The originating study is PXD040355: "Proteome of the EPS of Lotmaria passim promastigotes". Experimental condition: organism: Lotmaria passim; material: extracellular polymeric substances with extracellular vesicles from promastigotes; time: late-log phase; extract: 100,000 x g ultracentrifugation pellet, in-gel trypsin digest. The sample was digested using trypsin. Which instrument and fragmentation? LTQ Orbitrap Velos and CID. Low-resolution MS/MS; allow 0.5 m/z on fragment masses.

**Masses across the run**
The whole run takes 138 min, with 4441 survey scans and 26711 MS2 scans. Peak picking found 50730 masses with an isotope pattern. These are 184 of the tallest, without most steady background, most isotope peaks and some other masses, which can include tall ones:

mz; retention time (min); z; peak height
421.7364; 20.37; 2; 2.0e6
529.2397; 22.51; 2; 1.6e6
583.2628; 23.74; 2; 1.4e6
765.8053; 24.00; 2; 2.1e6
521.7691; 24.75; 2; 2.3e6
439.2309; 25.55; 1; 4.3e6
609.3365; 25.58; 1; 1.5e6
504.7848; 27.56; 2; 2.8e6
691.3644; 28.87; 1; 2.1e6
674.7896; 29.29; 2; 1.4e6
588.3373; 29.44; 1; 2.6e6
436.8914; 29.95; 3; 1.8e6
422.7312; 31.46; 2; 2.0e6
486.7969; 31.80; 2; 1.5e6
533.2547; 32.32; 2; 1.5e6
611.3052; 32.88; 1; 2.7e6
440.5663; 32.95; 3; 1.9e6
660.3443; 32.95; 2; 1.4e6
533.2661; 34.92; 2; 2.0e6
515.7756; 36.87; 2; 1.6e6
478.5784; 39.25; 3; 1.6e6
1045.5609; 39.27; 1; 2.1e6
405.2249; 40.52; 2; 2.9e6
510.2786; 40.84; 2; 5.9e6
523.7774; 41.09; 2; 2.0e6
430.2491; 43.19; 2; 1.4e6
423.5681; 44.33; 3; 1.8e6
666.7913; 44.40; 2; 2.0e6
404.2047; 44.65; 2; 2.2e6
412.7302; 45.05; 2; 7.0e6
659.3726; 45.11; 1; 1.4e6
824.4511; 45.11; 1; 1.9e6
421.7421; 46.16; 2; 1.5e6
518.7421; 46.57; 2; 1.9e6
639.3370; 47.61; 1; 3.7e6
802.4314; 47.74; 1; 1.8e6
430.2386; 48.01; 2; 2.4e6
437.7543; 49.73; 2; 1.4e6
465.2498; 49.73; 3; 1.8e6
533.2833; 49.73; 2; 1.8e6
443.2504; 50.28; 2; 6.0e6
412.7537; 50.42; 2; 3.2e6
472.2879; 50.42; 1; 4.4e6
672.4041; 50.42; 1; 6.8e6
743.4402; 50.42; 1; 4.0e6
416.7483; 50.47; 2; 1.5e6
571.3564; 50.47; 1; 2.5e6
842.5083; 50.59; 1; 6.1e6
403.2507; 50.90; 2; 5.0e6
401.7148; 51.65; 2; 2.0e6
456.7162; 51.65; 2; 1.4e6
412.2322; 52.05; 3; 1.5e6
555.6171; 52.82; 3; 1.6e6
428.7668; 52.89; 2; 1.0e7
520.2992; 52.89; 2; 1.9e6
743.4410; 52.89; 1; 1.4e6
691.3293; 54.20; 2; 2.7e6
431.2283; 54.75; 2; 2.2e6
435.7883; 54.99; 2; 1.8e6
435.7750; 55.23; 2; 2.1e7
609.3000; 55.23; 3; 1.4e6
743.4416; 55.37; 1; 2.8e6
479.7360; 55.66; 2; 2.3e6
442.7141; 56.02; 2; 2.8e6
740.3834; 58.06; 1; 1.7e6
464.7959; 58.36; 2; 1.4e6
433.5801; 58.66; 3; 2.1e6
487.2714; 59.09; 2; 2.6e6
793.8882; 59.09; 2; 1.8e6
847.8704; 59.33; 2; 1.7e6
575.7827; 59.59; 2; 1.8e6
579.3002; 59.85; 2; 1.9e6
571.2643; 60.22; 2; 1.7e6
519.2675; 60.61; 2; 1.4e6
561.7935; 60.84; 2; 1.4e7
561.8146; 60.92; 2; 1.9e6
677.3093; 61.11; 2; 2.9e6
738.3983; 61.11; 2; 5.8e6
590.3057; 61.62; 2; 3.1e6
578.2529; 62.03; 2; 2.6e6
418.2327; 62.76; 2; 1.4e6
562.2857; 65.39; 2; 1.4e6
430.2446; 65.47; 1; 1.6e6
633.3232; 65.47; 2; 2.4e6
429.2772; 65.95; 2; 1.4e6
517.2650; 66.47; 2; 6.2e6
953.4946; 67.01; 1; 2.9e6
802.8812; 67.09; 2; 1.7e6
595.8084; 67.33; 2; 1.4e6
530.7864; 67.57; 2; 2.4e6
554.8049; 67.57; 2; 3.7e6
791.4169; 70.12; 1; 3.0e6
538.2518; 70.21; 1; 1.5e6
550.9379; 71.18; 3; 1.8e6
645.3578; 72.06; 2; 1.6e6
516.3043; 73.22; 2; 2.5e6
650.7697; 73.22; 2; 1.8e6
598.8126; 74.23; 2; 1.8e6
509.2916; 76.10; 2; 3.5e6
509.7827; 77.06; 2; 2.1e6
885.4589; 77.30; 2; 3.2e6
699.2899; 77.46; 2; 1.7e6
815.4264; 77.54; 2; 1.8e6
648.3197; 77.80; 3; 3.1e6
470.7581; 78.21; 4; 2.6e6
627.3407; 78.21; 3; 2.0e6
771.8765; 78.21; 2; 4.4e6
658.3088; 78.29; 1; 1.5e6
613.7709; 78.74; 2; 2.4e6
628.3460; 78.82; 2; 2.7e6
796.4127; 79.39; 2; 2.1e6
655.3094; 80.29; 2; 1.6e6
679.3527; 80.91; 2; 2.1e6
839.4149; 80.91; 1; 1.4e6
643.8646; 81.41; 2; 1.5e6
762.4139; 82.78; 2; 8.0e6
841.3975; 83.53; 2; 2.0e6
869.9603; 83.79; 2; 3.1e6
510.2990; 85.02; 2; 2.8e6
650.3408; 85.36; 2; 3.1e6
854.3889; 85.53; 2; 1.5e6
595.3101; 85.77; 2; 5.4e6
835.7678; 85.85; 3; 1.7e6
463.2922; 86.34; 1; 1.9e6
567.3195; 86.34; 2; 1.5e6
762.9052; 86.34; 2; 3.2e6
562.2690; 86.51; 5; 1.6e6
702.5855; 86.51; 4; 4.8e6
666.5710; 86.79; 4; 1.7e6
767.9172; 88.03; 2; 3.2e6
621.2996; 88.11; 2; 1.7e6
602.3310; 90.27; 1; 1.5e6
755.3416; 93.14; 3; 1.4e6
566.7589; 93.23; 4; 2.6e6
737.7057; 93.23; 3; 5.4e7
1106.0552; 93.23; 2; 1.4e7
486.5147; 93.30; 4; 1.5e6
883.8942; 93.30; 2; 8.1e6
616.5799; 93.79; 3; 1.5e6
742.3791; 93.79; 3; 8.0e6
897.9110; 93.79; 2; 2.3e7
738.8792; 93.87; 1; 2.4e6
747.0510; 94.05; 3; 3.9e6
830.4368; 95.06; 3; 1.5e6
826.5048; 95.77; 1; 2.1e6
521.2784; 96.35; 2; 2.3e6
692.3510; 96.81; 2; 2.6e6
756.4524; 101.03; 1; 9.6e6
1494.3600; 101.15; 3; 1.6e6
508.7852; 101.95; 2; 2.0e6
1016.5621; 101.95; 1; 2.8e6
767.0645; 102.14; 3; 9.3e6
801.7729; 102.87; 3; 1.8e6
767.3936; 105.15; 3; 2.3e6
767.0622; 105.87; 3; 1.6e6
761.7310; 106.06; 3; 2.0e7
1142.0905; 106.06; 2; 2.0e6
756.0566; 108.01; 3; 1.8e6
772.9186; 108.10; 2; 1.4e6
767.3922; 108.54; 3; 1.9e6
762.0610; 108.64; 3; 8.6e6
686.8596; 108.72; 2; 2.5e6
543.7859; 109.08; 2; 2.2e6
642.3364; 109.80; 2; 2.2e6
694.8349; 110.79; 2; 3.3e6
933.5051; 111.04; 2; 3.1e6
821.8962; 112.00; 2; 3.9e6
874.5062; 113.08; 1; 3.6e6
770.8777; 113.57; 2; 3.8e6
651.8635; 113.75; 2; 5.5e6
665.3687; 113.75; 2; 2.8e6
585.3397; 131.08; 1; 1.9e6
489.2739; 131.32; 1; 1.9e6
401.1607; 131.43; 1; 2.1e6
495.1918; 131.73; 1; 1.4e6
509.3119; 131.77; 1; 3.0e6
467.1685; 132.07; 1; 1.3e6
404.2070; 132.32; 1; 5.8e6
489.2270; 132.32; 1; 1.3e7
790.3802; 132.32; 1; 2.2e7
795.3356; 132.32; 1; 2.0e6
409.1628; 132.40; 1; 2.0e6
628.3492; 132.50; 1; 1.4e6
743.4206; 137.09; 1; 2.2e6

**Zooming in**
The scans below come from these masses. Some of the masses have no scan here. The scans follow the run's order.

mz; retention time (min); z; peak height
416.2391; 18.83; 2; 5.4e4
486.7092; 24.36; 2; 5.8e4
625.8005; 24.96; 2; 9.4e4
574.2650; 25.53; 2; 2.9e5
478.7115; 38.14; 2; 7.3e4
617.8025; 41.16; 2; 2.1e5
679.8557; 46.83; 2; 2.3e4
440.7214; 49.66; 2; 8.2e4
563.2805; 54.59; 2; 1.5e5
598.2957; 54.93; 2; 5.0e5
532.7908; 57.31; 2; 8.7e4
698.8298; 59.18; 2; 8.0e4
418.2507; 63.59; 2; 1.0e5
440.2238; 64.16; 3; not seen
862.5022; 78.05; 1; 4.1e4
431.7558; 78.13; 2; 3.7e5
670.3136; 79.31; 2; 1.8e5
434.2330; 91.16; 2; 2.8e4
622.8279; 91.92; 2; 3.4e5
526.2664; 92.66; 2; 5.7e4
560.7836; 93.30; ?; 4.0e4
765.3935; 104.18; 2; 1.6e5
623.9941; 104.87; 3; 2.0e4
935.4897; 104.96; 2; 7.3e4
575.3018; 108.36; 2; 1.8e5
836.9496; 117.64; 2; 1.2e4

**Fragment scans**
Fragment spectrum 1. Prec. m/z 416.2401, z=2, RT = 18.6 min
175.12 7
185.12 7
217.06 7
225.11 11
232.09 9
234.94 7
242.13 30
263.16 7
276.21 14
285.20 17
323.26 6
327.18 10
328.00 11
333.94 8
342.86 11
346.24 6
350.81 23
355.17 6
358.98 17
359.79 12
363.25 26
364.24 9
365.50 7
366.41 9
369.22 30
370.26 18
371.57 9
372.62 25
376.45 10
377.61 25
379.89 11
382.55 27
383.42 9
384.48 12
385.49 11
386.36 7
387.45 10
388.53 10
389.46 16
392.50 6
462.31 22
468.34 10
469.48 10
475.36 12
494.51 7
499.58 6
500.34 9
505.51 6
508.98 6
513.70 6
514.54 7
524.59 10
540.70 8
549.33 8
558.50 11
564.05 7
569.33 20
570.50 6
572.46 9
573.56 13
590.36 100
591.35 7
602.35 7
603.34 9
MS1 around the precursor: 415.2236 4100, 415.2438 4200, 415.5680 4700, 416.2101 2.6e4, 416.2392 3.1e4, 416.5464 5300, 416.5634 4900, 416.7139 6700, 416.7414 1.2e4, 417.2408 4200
Peaks accounted for: y1 (175.12); y2 (276.21); y3 (363.25); y4 (462.31); y5 (590.36); b2 (242.13); b3 (370.26); y3-NH3 (346.24); b2-NH3 (225.11); y3+i (364.24); y5+i (591.35)
Rank 1: LQQVSTR
ID confidence: 99%

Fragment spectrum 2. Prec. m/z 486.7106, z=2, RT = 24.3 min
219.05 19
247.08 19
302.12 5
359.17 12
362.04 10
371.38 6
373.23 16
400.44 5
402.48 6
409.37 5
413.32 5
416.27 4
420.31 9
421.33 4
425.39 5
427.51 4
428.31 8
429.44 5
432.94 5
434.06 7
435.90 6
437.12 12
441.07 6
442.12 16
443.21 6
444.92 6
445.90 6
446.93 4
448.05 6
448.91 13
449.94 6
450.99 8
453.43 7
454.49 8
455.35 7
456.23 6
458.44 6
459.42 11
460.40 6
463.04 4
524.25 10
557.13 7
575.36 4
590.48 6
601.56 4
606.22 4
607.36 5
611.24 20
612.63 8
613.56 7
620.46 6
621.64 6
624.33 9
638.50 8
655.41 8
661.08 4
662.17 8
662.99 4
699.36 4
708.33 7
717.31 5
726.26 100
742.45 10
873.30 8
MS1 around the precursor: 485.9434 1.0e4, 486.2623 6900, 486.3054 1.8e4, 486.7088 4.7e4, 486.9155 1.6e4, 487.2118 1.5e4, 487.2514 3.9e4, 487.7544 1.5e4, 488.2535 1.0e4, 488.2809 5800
Peaks accounted for: y3 (437.12); y4 (524.25); y5 (611.24); y6 (726.26); y7 (873.30); b2 (247.08); b3 (362.04); a2 (219.05)
Rank 1: VFDSSM(+15.99)DR
ID confidence: 98%

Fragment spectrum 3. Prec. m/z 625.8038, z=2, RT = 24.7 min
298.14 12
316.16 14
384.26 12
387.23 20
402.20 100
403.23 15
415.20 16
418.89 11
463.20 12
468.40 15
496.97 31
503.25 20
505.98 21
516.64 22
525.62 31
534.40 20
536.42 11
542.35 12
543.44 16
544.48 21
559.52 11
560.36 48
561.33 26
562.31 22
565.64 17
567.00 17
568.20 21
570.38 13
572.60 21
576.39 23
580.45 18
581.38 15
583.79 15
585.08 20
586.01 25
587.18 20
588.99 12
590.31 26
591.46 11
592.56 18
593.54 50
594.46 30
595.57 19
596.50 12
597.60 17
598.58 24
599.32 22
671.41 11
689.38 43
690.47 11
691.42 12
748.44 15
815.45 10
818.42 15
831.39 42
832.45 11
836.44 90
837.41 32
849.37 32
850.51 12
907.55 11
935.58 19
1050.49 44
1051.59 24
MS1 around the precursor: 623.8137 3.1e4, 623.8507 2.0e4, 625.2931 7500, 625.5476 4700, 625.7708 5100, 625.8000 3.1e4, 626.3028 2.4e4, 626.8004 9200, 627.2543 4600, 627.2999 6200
Peaks accounted for: y4 (402.20); y5 (503.25); y6 (560.36); y7 (689.38); y8 (836.44); y8²⁺ (418.89); y9 (935.58); y9²⁺ (468.40); y10 (1050.49); y10²⁺ (525.62); y11²⁺ (576.39); b3 (316.16); b4 (415.20); b5 (562.31); b6 (691.42); b7 (748.44); b8 (849.37); y4-H2O (384.26); y6-H2O (542.35); y8-H2O (818.42); b3-H2O (298.14); b8-H2O (831.39); a4 (387.23); y4+i (403.23); y7+i (690.47); b8-H2O+i (832.45); y8+i (837.41); b8+i (850.51); y10+i (1051.59)
Rank 1: VTDVM(+15.99)EGTPASK
ID confidence: 99%

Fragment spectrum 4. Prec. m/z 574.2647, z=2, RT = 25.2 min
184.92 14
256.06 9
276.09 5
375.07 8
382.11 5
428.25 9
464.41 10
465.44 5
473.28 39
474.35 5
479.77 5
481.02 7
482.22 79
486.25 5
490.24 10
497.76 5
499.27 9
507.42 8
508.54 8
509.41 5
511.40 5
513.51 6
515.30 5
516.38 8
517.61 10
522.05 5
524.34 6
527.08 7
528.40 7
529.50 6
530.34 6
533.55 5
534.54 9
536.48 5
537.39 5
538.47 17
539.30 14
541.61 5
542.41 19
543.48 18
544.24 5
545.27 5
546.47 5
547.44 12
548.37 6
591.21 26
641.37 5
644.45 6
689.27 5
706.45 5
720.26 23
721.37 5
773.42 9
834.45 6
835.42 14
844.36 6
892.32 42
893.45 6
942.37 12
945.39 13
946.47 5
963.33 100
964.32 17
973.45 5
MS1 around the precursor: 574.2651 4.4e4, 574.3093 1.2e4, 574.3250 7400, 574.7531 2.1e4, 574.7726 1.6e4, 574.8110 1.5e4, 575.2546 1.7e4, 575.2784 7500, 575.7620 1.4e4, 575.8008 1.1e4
Peaks accounted for: y3 (375.07); y4 (490.24); y5 (591.21); y6 (720.26); y7 (835.42); y8 (892.32); y9 (963.33); y9²⁺ (482.22); b2 (184.92); b3 (256.06); b5 (428.25); b8 (773.42); b9 (844.36); b10 (973.45); y9-H2O²⁺ or y4-NH3 (473.28); y9-H2O or a10 (945.39); y6+i (721.37); y8+i (893.45); y9+i (964.32)
Rank 1: AIAGDETDAER
ID confidence: 99%

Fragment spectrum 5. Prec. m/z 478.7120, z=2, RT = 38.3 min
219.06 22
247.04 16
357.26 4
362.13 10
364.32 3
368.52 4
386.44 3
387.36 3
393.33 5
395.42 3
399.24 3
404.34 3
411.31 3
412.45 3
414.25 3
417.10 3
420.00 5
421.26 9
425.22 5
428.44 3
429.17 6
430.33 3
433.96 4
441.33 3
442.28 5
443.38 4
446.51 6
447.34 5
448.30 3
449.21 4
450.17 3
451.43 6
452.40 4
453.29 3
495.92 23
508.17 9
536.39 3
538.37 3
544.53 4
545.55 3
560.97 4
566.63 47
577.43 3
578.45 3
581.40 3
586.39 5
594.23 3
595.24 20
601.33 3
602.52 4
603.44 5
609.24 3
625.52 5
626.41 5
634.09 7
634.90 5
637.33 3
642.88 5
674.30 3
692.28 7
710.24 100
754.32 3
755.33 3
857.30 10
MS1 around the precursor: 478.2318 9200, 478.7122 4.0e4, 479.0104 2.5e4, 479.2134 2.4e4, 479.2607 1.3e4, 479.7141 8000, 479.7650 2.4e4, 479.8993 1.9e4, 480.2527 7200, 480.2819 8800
Relative to scan 2, the neutral mass is about 16.00 Da lighter. Recurring here: scan 2's b2 and b3. Moved by the same mass: scan 2's y3 to 421.26, y4 to 508.17, y5 to 595.24, y6 to 710.24, y7 to 857.30.
Peaks accounted for: y3 (421.26); y4 (508.17); y5 (595.24); y6 (710.24); y7 (857.30); b2 (247.04); b3 (362.13); b4 (449.21); y6-H2O (692.28); a2 (219.06)
Rank 1: VFDSSMDR
ID confidence: 98%

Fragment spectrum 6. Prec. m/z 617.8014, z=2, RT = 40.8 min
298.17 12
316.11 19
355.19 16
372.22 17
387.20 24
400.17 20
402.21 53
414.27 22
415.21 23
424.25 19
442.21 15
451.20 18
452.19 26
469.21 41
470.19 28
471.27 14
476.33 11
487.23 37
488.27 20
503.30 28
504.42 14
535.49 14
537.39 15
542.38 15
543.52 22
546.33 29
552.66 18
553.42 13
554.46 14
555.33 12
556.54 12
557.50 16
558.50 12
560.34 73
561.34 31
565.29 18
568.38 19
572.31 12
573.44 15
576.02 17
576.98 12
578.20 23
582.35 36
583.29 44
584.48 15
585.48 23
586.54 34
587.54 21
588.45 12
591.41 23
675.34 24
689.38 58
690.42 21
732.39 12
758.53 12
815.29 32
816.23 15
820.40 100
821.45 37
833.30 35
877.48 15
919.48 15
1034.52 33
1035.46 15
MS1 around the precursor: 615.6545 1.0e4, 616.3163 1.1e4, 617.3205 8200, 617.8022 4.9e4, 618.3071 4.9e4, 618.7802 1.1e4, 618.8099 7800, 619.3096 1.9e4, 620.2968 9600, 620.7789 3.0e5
Compared with scan 3, this peptide measures about 16.00 Da lighter. Shared peaks include that scan's b3, b4, y4, y5, y6 and y7. Moved by the same mass: scan 3's b5 to 546.33, b6 to 675.34, b7 to 732.39, b8 to 833.30, y8 to 820.40.
Peaks accounted for: y4 (402.21); y5 (503.30); y6 (560.34); y7 (689.38); y8 (820.40); y9 (919.48); y10 (1034.52); y11²⁺ (568.38); b3 (316.11); b4 (415.21); b5 (546.33); b6 (675.34); b7 (732.39); b8 (833.30); b3-H2O (298.17); a4 (387.20); y6+i (561.34); y7+i (690.42); y8+i (821.45); y10+i (1035.46)
Rank 1: VTDVMEGTPASK
ID confidence: 99%

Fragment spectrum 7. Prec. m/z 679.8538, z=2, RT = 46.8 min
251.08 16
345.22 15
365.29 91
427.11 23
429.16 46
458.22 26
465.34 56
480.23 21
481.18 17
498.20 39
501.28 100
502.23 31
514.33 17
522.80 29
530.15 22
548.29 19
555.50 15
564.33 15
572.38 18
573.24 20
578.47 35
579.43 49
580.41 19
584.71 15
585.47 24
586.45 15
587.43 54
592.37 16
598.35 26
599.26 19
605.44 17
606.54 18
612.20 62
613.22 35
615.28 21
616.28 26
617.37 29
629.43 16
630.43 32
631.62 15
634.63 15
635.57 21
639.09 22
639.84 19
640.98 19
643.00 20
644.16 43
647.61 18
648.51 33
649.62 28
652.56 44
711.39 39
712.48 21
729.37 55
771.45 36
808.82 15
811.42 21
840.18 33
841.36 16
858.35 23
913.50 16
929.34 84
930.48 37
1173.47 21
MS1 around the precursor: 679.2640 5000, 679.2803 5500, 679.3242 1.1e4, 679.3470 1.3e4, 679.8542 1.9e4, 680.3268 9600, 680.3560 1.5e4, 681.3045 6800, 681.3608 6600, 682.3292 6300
Peaks accounted for: y5 (585.47); y6 (771.45); y9²⁺ (522.80); y10 (1173.47); y11²⁺ (644.16); a5 (458.22); y4 or b4 (429.16); y8²⁺ or b8²⁺ (465.34); y10²⁺ or b6 (587.43); y8 or b8 (929.34)
Rank 1: AIEDGTWRPGQK selected as M+1
ID confidence: 99%

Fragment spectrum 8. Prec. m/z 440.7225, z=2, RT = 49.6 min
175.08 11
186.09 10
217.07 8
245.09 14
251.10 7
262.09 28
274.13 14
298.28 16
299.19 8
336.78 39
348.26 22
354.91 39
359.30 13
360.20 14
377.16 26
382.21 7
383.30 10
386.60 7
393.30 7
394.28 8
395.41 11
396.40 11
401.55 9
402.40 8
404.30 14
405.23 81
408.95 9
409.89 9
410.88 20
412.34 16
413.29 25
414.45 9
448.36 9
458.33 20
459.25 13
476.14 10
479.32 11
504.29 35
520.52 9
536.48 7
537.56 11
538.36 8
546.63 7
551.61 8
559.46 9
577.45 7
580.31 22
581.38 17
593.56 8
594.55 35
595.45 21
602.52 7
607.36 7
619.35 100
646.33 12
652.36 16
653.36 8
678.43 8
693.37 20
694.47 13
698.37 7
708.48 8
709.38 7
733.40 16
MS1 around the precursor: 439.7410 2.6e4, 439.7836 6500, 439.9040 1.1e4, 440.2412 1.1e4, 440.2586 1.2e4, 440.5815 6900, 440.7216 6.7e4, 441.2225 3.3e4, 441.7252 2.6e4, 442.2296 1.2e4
Peaks accounted for: y1 (175.08); y2 (274.13); y3 (405.23); y4 (504.29); y5 (619.35); y6 (733.40); b2 (262.09); b3 (377.16); b4 (476.14); b5 (607.36); b2-NH3 (245.09); b3-NH3 (360.20)
Rank 1: FNDVMVR
ID confidence: 99%

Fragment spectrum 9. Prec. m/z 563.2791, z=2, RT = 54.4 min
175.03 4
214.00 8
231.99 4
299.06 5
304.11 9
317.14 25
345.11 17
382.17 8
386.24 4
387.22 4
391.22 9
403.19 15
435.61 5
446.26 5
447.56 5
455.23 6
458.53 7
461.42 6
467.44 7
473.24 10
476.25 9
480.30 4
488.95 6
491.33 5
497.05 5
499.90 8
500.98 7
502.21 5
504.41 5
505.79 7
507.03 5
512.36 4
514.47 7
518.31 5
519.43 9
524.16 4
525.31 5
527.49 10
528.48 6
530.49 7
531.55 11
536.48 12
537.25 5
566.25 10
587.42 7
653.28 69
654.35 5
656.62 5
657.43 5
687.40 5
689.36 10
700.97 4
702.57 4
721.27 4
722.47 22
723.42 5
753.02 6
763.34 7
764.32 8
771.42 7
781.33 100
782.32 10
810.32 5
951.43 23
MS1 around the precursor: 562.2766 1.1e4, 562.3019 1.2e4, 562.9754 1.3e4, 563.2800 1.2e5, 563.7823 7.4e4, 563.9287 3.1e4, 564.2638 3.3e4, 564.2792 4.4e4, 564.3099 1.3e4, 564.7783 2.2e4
Peaks accounted for: y2 (304.11); y3 (403.19); y4 (566.25); y5 (653.28); y6 (781.33); y6²⁺ (391.22); y8²⁺ (476.25); b3 (231.99); b4 (345.11); b5 (473.24); y3-NH3 (386.24); y6-H2O (763.34); y6-NH3 (764.32); b3-H2O (214.00); b5-H2O (455.23); a4 (317.14); y8 or b9 (951.43); y5+i (654.35); y6+i (782.32)
Rank 1: SSGIQSYVER
ID confidence: 99%

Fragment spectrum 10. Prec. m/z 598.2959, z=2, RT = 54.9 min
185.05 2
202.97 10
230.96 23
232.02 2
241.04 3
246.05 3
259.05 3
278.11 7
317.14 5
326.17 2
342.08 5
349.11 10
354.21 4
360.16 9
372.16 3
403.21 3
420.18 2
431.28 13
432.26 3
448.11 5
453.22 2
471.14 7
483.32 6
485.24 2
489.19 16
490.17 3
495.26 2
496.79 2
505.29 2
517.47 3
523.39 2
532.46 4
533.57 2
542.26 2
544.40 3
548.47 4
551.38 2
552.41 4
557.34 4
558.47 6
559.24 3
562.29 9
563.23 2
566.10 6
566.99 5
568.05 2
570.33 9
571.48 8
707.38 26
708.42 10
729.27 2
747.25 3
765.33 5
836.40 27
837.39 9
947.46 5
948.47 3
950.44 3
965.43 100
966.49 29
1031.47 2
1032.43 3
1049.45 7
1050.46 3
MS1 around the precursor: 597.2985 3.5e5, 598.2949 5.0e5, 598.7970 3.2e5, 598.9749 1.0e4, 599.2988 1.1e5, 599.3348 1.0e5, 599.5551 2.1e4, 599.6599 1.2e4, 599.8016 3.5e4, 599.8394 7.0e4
Peaks accounted for: y2 (246.05); y3 (317.14); y4 (431.28); y6 (707.38); y6²⁺ (354.21); y7 (836.40); y8 (965.43); y8²⁺ (483.32); b2 (230.96); b3 (360.16); b4 (489.19); b6 (765.33); b8 (950.44); b9 (1049.45); y8-H2O (947.46); b3-H2O (342.08); b4-H2O (471.14); b6-H2O (747.25); b9-H2O (1031.47); b9-NH3 (1032.43); a2 (202.97); y4+i (432.26); b4+i (490.17); y6+i (708.42); y7+i (837.39); y8+i (966.49); b9+i (1050.46)
Rank 1: TEEEIYNAVK
ID confidence: 99%

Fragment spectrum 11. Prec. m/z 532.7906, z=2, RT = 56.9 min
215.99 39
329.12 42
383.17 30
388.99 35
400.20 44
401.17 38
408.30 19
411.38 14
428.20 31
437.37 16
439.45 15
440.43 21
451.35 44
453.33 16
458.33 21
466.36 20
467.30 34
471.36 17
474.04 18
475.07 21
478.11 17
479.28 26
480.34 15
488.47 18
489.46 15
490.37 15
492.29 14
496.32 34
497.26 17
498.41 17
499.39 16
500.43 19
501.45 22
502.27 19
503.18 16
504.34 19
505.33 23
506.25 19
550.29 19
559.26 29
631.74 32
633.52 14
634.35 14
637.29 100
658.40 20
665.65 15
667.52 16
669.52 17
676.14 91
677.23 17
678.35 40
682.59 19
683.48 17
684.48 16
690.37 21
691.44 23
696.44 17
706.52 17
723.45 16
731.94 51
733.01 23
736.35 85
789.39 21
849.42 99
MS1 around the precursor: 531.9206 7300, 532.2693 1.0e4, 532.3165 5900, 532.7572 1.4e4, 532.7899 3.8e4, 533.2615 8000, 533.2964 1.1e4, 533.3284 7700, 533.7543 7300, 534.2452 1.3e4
Peaks accounted for: y3 (408.30); y4 (479.28); y5 (550.29); y6 (637.29); y7 (736.35); y8 (849.42); b2 (215.99); b3 (329.12); b4 (428.20); a4 (400.20)
Rank 1: SQLVSAAFNK
ID confidence: 99%

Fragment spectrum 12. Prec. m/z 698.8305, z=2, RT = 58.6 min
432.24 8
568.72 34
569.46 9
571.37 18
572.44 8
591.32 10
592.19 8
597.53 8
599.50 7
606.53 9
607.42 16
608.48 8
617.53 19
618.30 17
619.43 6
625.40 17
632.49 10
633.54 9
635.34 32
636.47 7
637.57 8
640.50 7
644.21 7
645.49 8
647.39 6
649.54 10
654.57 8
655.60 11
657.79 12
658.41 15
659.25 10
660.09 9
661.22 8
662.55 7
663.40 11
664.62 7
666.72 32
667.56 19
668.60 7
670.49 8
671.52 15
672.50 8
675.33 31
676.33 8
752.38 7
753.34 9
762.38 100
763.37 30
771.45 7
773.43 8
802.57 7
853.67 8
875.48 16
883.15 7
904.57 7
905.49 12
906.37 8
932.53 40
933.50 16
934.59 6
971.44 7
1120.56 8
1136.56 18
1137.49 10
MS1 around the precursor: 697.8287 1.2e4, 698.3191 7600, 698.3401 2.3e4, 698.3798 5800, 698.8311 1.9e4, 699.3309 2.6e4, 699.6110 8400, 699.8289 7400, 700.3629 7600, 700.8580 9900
Peaks accounted for: y4 (432.24); y6 (618.30); y7 (675.33); y8 (762.38); y9 (875.48); y10 (932.53); y12 (1136.56); y12²⁺ (568.72); y13²⁺ (625.40); b6 (635.34); a6 (607.42); y6+i (619.43); b6+i (636.47); y7+i (676.33); y8+i (763.37); y10+i (933.50); y12+i (1137.49)
Rank 1: FLGM(+15.99)GISGGEEGAR
ID confidence: 99%

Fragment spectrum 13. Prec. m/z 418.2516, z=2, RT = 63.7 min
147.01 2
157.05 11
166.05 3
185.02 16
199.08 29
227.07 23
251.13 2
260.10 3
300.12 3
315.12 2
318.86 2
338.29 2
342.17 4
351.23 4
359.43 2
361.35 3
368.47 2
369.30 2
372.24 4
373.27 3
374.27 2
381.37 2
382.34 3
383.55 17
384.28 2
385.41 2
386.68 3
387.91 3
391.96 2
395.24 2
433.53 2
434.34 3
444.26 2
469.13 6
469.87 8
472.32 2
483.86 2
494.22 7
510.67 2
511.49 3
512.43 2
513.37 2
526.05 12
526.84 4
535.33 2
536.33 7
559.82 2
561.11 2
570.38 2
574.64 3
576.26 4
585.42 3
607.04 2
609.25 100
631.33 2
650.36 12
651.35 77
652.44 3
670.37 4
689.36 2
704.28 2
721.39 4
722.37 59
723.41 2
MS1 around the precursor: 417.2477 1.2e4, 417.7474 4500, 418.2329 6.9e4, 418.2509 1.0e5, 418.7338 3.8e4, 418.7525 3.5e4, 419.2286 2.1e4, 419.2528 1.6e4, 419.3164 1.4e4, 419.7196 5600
Peaks accounted for: y2 (260.10); y3 (373.27); y4 (536.33); y5 (651.35); y6 (722.37); b2 (185.02); b3 (300.12); b5 (576.26); b6 (689.36); y6-H2O (704.28); a2 (157.05); y5+i (652.44); y6+i (723.41)
Rank 1: IADYLIK
ID confidence: 95%

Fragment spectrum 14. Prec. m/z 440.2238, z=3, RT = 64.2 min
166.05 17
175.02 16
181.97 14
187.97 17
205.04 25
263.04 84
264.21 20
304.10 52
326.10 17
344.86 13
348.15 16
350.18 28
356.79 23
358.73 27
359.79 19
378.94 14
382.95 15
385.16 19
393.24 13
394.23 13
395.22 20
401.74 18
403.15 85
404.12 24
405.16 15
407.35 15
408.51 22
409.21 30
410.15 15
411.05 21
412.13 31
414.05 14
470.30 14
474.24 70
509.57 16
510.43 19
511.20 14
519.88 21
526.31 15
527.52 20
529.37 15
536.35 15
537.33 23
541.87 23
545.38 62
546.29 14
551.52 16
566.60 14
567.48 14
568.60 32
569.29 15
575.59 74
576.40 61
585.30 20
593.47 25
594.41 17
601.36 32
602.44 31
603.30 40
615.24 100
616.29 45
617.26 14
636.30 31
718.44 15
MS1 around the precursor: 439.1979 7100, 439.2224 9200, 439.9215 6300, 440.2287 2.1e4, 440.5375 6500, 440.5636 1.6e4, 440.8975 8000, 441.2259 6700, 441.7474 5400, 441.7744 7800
Peaks accounted for: y1 (175.02); y2 (304.10); y3 (403.15); y4 (474.24); b4 (470.30); b5 (601.36); b6²⁺ (358.73); y3-H2O (385.16); y5 or y10²⁺ (603.30); y3+i (404.12)
Rank 1: LKDLMDEAVER
ID confidence: 90%

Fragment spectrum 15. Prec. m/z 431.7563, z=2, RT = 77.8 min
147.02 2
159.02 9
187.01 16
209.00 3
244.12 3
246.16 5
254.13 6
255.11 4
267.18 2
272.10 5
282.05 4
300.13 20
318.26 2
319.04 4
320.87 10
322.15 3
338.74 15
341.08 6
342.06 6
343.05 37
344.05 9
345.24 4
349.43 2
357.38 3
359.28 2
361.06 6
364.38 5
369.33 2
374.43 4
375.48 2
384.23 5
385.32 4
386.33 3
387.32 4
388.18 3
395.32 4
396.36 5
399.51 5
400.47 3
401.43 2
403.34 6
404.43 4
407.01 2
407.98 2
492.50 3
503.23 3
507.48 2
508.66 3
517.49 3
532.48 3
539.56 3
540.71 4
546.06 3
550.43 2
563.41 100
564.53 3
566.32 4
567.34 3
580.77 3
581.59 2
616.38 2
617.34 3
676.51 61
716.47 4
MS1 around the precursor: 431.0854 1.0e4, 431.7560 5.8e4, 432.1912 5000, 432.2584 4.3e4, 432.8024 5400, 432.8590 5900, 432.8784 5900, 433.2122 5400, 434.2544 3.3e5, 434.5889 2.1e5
Peaks accounted for: y1 (147.02); y2 (246.16); y3 (359.28); y5 (563.41); b3 (300.13); b6 (617.34); b7 (716.47); a3 (272.10); y5+i (564.53)
Rank 1: LADFGLVK
ID confidence: 95%

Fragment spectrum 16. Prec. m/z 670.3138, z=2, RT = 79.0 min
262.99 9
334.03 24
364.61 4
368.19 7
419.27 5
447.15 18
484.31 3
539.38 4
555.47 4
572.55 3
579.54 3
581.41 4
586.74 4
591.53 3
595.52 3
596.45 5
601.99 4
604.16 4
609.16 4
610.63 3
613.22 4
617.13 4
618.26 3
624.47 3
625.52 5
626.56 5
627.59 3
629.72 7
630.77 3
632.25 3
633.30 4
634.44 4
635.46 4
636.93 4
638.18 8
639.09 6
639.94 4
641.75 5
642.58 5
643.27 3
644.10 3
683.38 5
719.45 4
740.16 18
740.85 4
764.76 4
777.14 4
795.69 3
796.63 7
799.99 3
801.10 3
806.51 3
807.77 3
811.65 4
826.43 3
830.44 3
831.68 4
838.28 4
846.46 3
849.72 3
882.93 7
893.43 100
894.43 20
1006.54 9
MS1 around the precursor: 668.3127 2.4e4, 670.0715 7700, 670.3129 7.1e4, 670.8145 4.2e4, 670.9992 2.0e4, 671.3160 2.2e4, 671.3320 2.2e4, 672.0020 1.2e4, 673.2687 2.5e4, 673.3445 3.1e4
Peaks accounted for: y5 (683.38); y7 (893.43); y8 (1006.54); b2 (262.99); b3 (334.03); b4 (447.15); a4 (419.27); y7+i (894.43)
Rank 1: M(+15.99)DALPLSEEYR
ID confidence: 99%

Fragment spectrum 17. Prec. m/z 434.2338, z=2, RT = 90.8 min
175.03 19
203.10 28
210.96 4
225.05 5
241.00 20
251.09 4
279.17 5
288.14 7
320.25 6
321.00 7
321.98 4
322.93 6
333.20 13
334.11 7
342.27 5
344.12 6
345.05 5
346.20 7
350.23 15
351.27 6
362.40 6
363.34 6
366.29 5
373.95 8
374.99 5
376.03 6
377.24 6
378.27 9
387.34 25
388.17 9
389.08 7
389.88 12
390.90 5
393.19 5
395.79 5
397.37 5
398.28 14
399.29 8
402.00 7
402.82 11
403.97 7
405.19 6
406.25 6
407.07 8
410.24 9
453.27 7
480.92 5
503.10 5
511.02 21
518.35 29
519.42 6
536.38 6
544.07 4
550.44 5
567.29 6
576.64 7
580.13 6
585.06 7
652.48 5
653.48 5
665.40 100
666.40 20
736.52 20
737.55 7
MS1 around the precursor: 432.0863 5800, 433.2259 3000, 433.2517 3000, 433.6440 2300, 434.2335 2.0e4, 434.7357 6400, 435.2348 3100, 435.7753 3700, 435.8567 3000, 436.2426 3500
Peaks accounted for: y3 (387.34); y4 (518.35); y5 (665.40); y6 (736.52); b2 (203.10); b3 (350.23); a4 (453.27); a2 or y1 (175.03); y5²⁺ or b3-NH3 (333.20); y3+i (388.17); y4+i (519.42); y5+i (666.40); y6+i (737.55)
Rank 1: MAFMVLR
ID confidence: 99%

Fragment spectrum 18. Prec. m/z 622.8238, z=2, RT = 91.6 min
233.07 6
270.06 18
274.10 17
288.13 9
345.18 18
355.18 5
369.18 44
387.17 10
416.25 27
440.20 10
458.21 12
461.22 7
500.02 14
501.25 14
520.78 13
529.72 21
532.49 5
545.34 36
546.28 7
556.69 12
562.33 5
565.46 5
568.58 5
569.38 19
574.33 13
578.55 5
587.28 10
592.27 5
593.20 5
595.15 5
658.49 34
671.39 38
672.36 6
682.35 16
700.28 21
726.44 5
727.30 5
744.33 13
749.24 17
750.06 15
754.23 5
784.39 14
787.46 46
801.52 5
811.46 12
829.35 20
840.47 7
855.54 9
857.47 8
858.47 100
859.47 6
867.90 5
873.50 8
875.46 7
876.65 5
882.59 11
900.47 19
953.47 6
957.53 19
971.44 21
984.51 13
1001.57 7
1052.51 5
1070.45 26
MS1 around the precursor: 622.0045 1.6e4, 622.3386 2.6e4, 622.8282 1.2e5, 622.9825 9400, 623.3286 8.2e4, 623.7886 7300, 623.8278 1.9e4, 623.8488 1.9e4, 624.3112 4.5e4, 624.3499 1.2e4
Peaks accounted for: y2 (274.10); y3 (345.18); y4 (416.25); y5 (545.34); y6 (658.49); y7 (787.46); y8 (858.47); y9 (957.53); y10²⁺ (529.72); y11²⁺ (565.46); b3 (288.13); b4 (387.17); b5 (458.21); b6 (587.28); b7 (700.28); b8 (829.35); b9 (900.47); b10 (971.44); b11 (1070.45); y8-H2O (840.47); b3-H2O (270.06); b4-H2O (369.18); b5-H2O (440.20); b7-H2O (682.35); b8-H2O (811.46); b10-H2O (953.47); b11-H2O (1052.51); y5+i (546.28); y8+i (859.47)
Rank 1: DATVAELEAAVR
ID confidence: 99%

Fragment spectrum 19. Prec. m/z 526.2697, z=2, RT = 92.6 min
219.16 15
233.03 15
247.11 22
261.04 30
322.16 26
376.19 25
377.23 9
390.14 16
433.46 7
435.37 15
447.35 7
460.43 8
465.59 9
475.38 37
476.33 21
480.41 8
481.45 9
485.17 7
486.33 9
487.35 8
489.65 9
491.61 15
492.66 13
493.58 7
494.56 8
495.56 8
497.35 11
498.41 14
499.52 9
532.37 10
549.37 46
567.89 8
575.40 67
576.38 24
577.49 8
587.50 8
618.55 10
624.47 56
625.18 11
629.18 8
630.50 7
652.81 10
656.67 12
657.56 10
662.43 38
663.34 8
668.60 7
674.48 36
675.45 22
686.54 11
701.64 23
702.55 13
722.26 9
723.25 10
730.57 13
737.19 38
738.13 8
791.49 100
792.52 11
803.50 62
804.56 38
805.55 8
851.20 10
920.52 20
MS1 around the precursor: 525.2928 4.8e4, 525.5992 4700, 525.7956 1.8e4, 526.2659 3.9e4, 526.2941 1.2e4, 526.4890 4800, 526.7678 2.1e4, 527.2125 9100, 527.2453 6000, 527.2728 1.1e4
Peaks accounted for: y2 (322.16); y3 (435.37); y4 (549.37); y5 (662.43); y6 (791.49); y7 (920.52); b2 (261.04); b3 (390.14); b4-H2O (485.17); a2 (233.03); y5+i (663.34); y6+i (792.52)
Rank 1: MEELNIFR
ID confidence: 99%

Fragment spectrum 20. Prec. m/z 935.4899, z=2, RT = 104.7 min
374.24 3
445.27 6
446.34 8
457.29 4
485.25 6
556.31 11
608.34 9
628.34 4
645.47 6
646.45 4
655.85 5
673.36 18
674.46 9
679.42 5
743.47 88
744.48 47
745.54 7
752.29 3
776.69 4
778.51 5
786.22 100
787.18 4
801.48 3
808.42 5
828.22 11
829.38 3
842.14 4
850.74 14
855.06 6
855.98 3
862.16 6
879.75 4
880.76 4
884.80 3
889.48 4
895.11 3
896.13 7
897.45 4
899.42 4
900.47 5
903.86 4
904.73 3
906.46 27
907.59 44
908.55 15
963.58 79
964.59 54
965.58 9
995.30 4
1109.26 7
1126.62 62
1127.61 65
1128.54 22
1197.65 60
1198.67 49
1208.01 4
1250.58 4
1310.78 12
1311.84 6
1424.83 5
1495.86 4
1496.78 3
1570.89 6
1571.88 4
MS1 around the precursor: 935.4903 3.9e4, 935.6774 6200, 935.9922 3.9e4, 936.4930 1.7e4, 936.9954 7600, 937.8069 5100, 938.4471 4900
Peaks accounted for: y4 (446.34); y6 (646.45); y7 (743.47); y8 (906.46); y9 (963.58); y10 (1126.62); y11 (1197.65); y12 (1310.78); y14 (1570.89); y14²⁺ (786.22); y15²⁺ (850.74); b6 (673.36); b8 (907.59); b10 (1127.61); b13 (1424.83); b14 (1495.86); y6-H2O (628.34); a6 (645.47); b6+i (674.46); b8+i (908.55); b10+i (1128.54); y11+i (1198.67); y12+i (1311.84); b14+i (1496.78); y14+i (1571.88)
Rank 1: AVEPYIAYGYPSLATVR
ID confidence: 99%

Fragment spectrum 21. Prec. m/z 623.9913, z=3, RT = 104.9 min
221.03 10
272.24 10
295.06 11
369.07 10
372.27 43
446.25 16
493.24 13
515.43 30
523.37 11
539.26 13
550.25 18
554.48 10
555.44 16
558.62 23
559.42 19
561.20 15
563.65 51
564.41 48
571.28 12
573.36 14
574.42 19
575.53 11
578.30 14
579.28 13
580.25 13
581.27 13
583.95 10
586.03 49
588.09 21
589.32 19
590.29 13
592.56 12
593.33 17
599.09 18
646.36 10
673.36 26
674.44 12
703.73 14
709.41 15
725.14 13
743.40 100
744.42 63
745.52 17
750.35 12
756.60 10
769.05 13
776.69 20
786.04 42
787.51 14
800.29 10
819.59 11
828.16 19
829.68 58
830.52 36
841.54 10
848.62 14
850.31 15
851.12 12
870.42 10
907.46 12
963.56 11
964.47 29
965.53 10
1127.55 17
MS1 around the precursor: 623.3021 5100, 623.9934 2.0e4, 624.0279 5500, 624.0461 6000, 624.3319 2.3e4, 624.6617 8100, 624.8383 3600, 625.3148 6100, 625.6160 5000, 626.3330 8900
Same neutral mass as scan 20, in a different charge state and at about the same time. Recurring here: scan 20's b6, b8, b10, y4, y6, y7, y9 and y14²⁺.
Peaks accounted for: y4 (446.25); y6 (646.36); y7 (743.40); y7²⁺ (372.27); y9 (963.56); y10²⁺ (563.65); y14²⁺ (786.04); b6 (673.36); b8 (907.46); b9 (964.47); b10 (1127.55); b16²⁺ (848.62); b6+i (674.44); b9+i (965.53)
Rank 1: AVEPYIAYGYPSLATVR
ID confidence: 90%

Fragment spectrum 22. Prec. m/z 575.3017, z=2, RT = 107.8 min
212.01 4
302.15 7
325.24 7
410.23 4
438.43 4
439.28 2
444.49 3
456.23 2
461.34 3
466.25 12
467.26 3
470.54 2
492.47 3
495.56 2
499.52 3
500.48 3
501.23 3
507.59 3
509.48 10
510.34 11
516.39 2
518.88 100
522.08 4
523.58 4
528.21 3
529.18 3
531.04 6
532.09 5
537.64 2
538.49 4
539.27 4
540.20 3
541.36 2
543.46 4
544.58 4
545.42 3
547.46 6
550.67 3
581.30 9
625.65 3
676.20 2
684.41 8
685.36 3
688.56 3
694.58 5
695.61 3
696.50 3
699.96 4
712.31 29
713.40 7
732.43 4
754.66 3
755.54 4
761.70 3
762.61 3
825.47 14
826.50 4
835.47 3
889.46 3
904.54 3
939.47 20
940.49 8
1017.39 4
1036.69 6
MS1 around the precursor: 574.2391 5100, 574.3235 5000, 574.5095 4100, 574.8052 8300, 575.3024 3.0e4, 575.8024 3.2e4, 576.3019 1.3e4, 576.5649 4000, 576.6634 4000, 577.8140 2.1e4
Peaks accounted for: y4 (466.25); y5 (581.30); y6 (712.31); y7 (825.47); y8 (939.47); y9²⁺ (518.88); b3 (325.24); b4 (438.43); b6 (684.41); b7 (755.54); a4 (410.23); y4+i (467.26); b6+i (685.36); y6+i (713.40); y7+i (826.50); y8+i (940.49)
Rank 1: LPNLMDAFTK
ID confidence: 99%

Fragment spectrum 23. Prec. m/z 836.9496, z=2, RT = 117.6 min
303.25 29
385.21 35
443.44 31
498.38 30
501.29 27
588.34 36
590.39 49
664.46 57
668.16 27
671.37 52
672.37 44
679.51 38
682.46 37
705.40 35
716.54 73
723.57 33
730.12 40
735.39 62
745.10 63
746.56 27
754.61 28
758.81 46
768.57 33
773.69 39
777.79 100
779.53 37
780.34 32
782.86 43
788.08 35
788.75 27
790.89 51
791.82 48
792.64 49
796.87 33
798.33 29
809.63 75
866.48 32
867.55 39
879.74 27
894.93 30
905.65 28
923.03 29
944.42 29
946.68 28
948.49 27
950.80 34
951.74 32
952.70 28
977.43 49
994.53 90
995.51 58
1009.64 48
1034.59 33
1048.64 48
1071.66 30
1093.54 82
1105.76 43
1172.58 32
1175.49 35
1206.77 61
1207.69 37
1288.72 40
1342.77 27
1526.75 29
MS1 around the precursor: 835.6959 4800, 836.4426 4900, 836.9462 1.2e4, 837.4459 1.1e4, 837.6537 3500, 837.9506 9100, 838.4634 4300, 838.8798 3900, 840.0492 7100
Peaks accounted for: y3 (303.25); y6 (588.34); y7 (735.39); y8 (866.48); y9 (994.53); y10 (1093.54); y11 (1206.77); y12²⁺ (668.16); y13²⁺ (716.54); y14²⁺ (745.10); b7 (679.51); a13 (1342.77); y9+i (995.51); y11+i (1207.69)
Rank 1: LAGPQLVQMFIGDGAR
ID confidence: 99%

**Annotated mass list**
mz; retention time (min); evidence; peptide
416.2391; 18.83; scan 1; LQQVSTR
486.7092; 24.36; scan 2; VFDSSM(+15.99)DR
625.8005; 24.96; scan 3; VTDVM(+15.99)EGTPASK
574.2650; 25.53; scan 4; AIAGDETDAER
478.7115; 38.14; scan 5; VFDSSMDR
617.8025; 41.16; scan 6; VTDVMEGTPASK
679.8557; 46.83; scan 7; AIEDGTWRPGQK selected as M+1
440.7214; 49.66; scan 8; FNDVMVR
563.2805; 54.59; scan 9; SSGIQSYVER
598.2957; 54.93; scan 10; TEEEIYNAVK
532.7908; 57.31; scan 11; SQLVSAAFNK
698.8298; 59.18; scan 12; FLGM(+15.99)GISGGEEGAR
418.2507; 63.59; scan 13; IADYLIK
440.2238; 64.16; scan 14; LKDLMDEAVER
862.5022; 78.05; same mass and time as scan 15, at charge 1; LADFGLVK
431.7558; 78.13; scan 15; LADFGLVK
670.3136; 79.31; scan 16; M(+15.99)DALPLSEEYR
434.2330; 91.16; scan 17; MAFMVLR
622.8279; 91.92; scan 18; DATVAELEAAVR
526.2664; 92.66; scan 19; MEELNIFR
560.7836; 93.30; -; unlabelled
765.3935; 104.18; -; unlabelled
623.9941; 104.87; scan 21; AVEPYIAYGYPSLATVR
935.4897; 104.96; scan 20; AVEPYIAYGYPSLATVR
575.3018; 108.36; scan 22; LPNLMDAFTK
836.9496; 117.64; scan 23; LAGPQLVQMFIGDGAR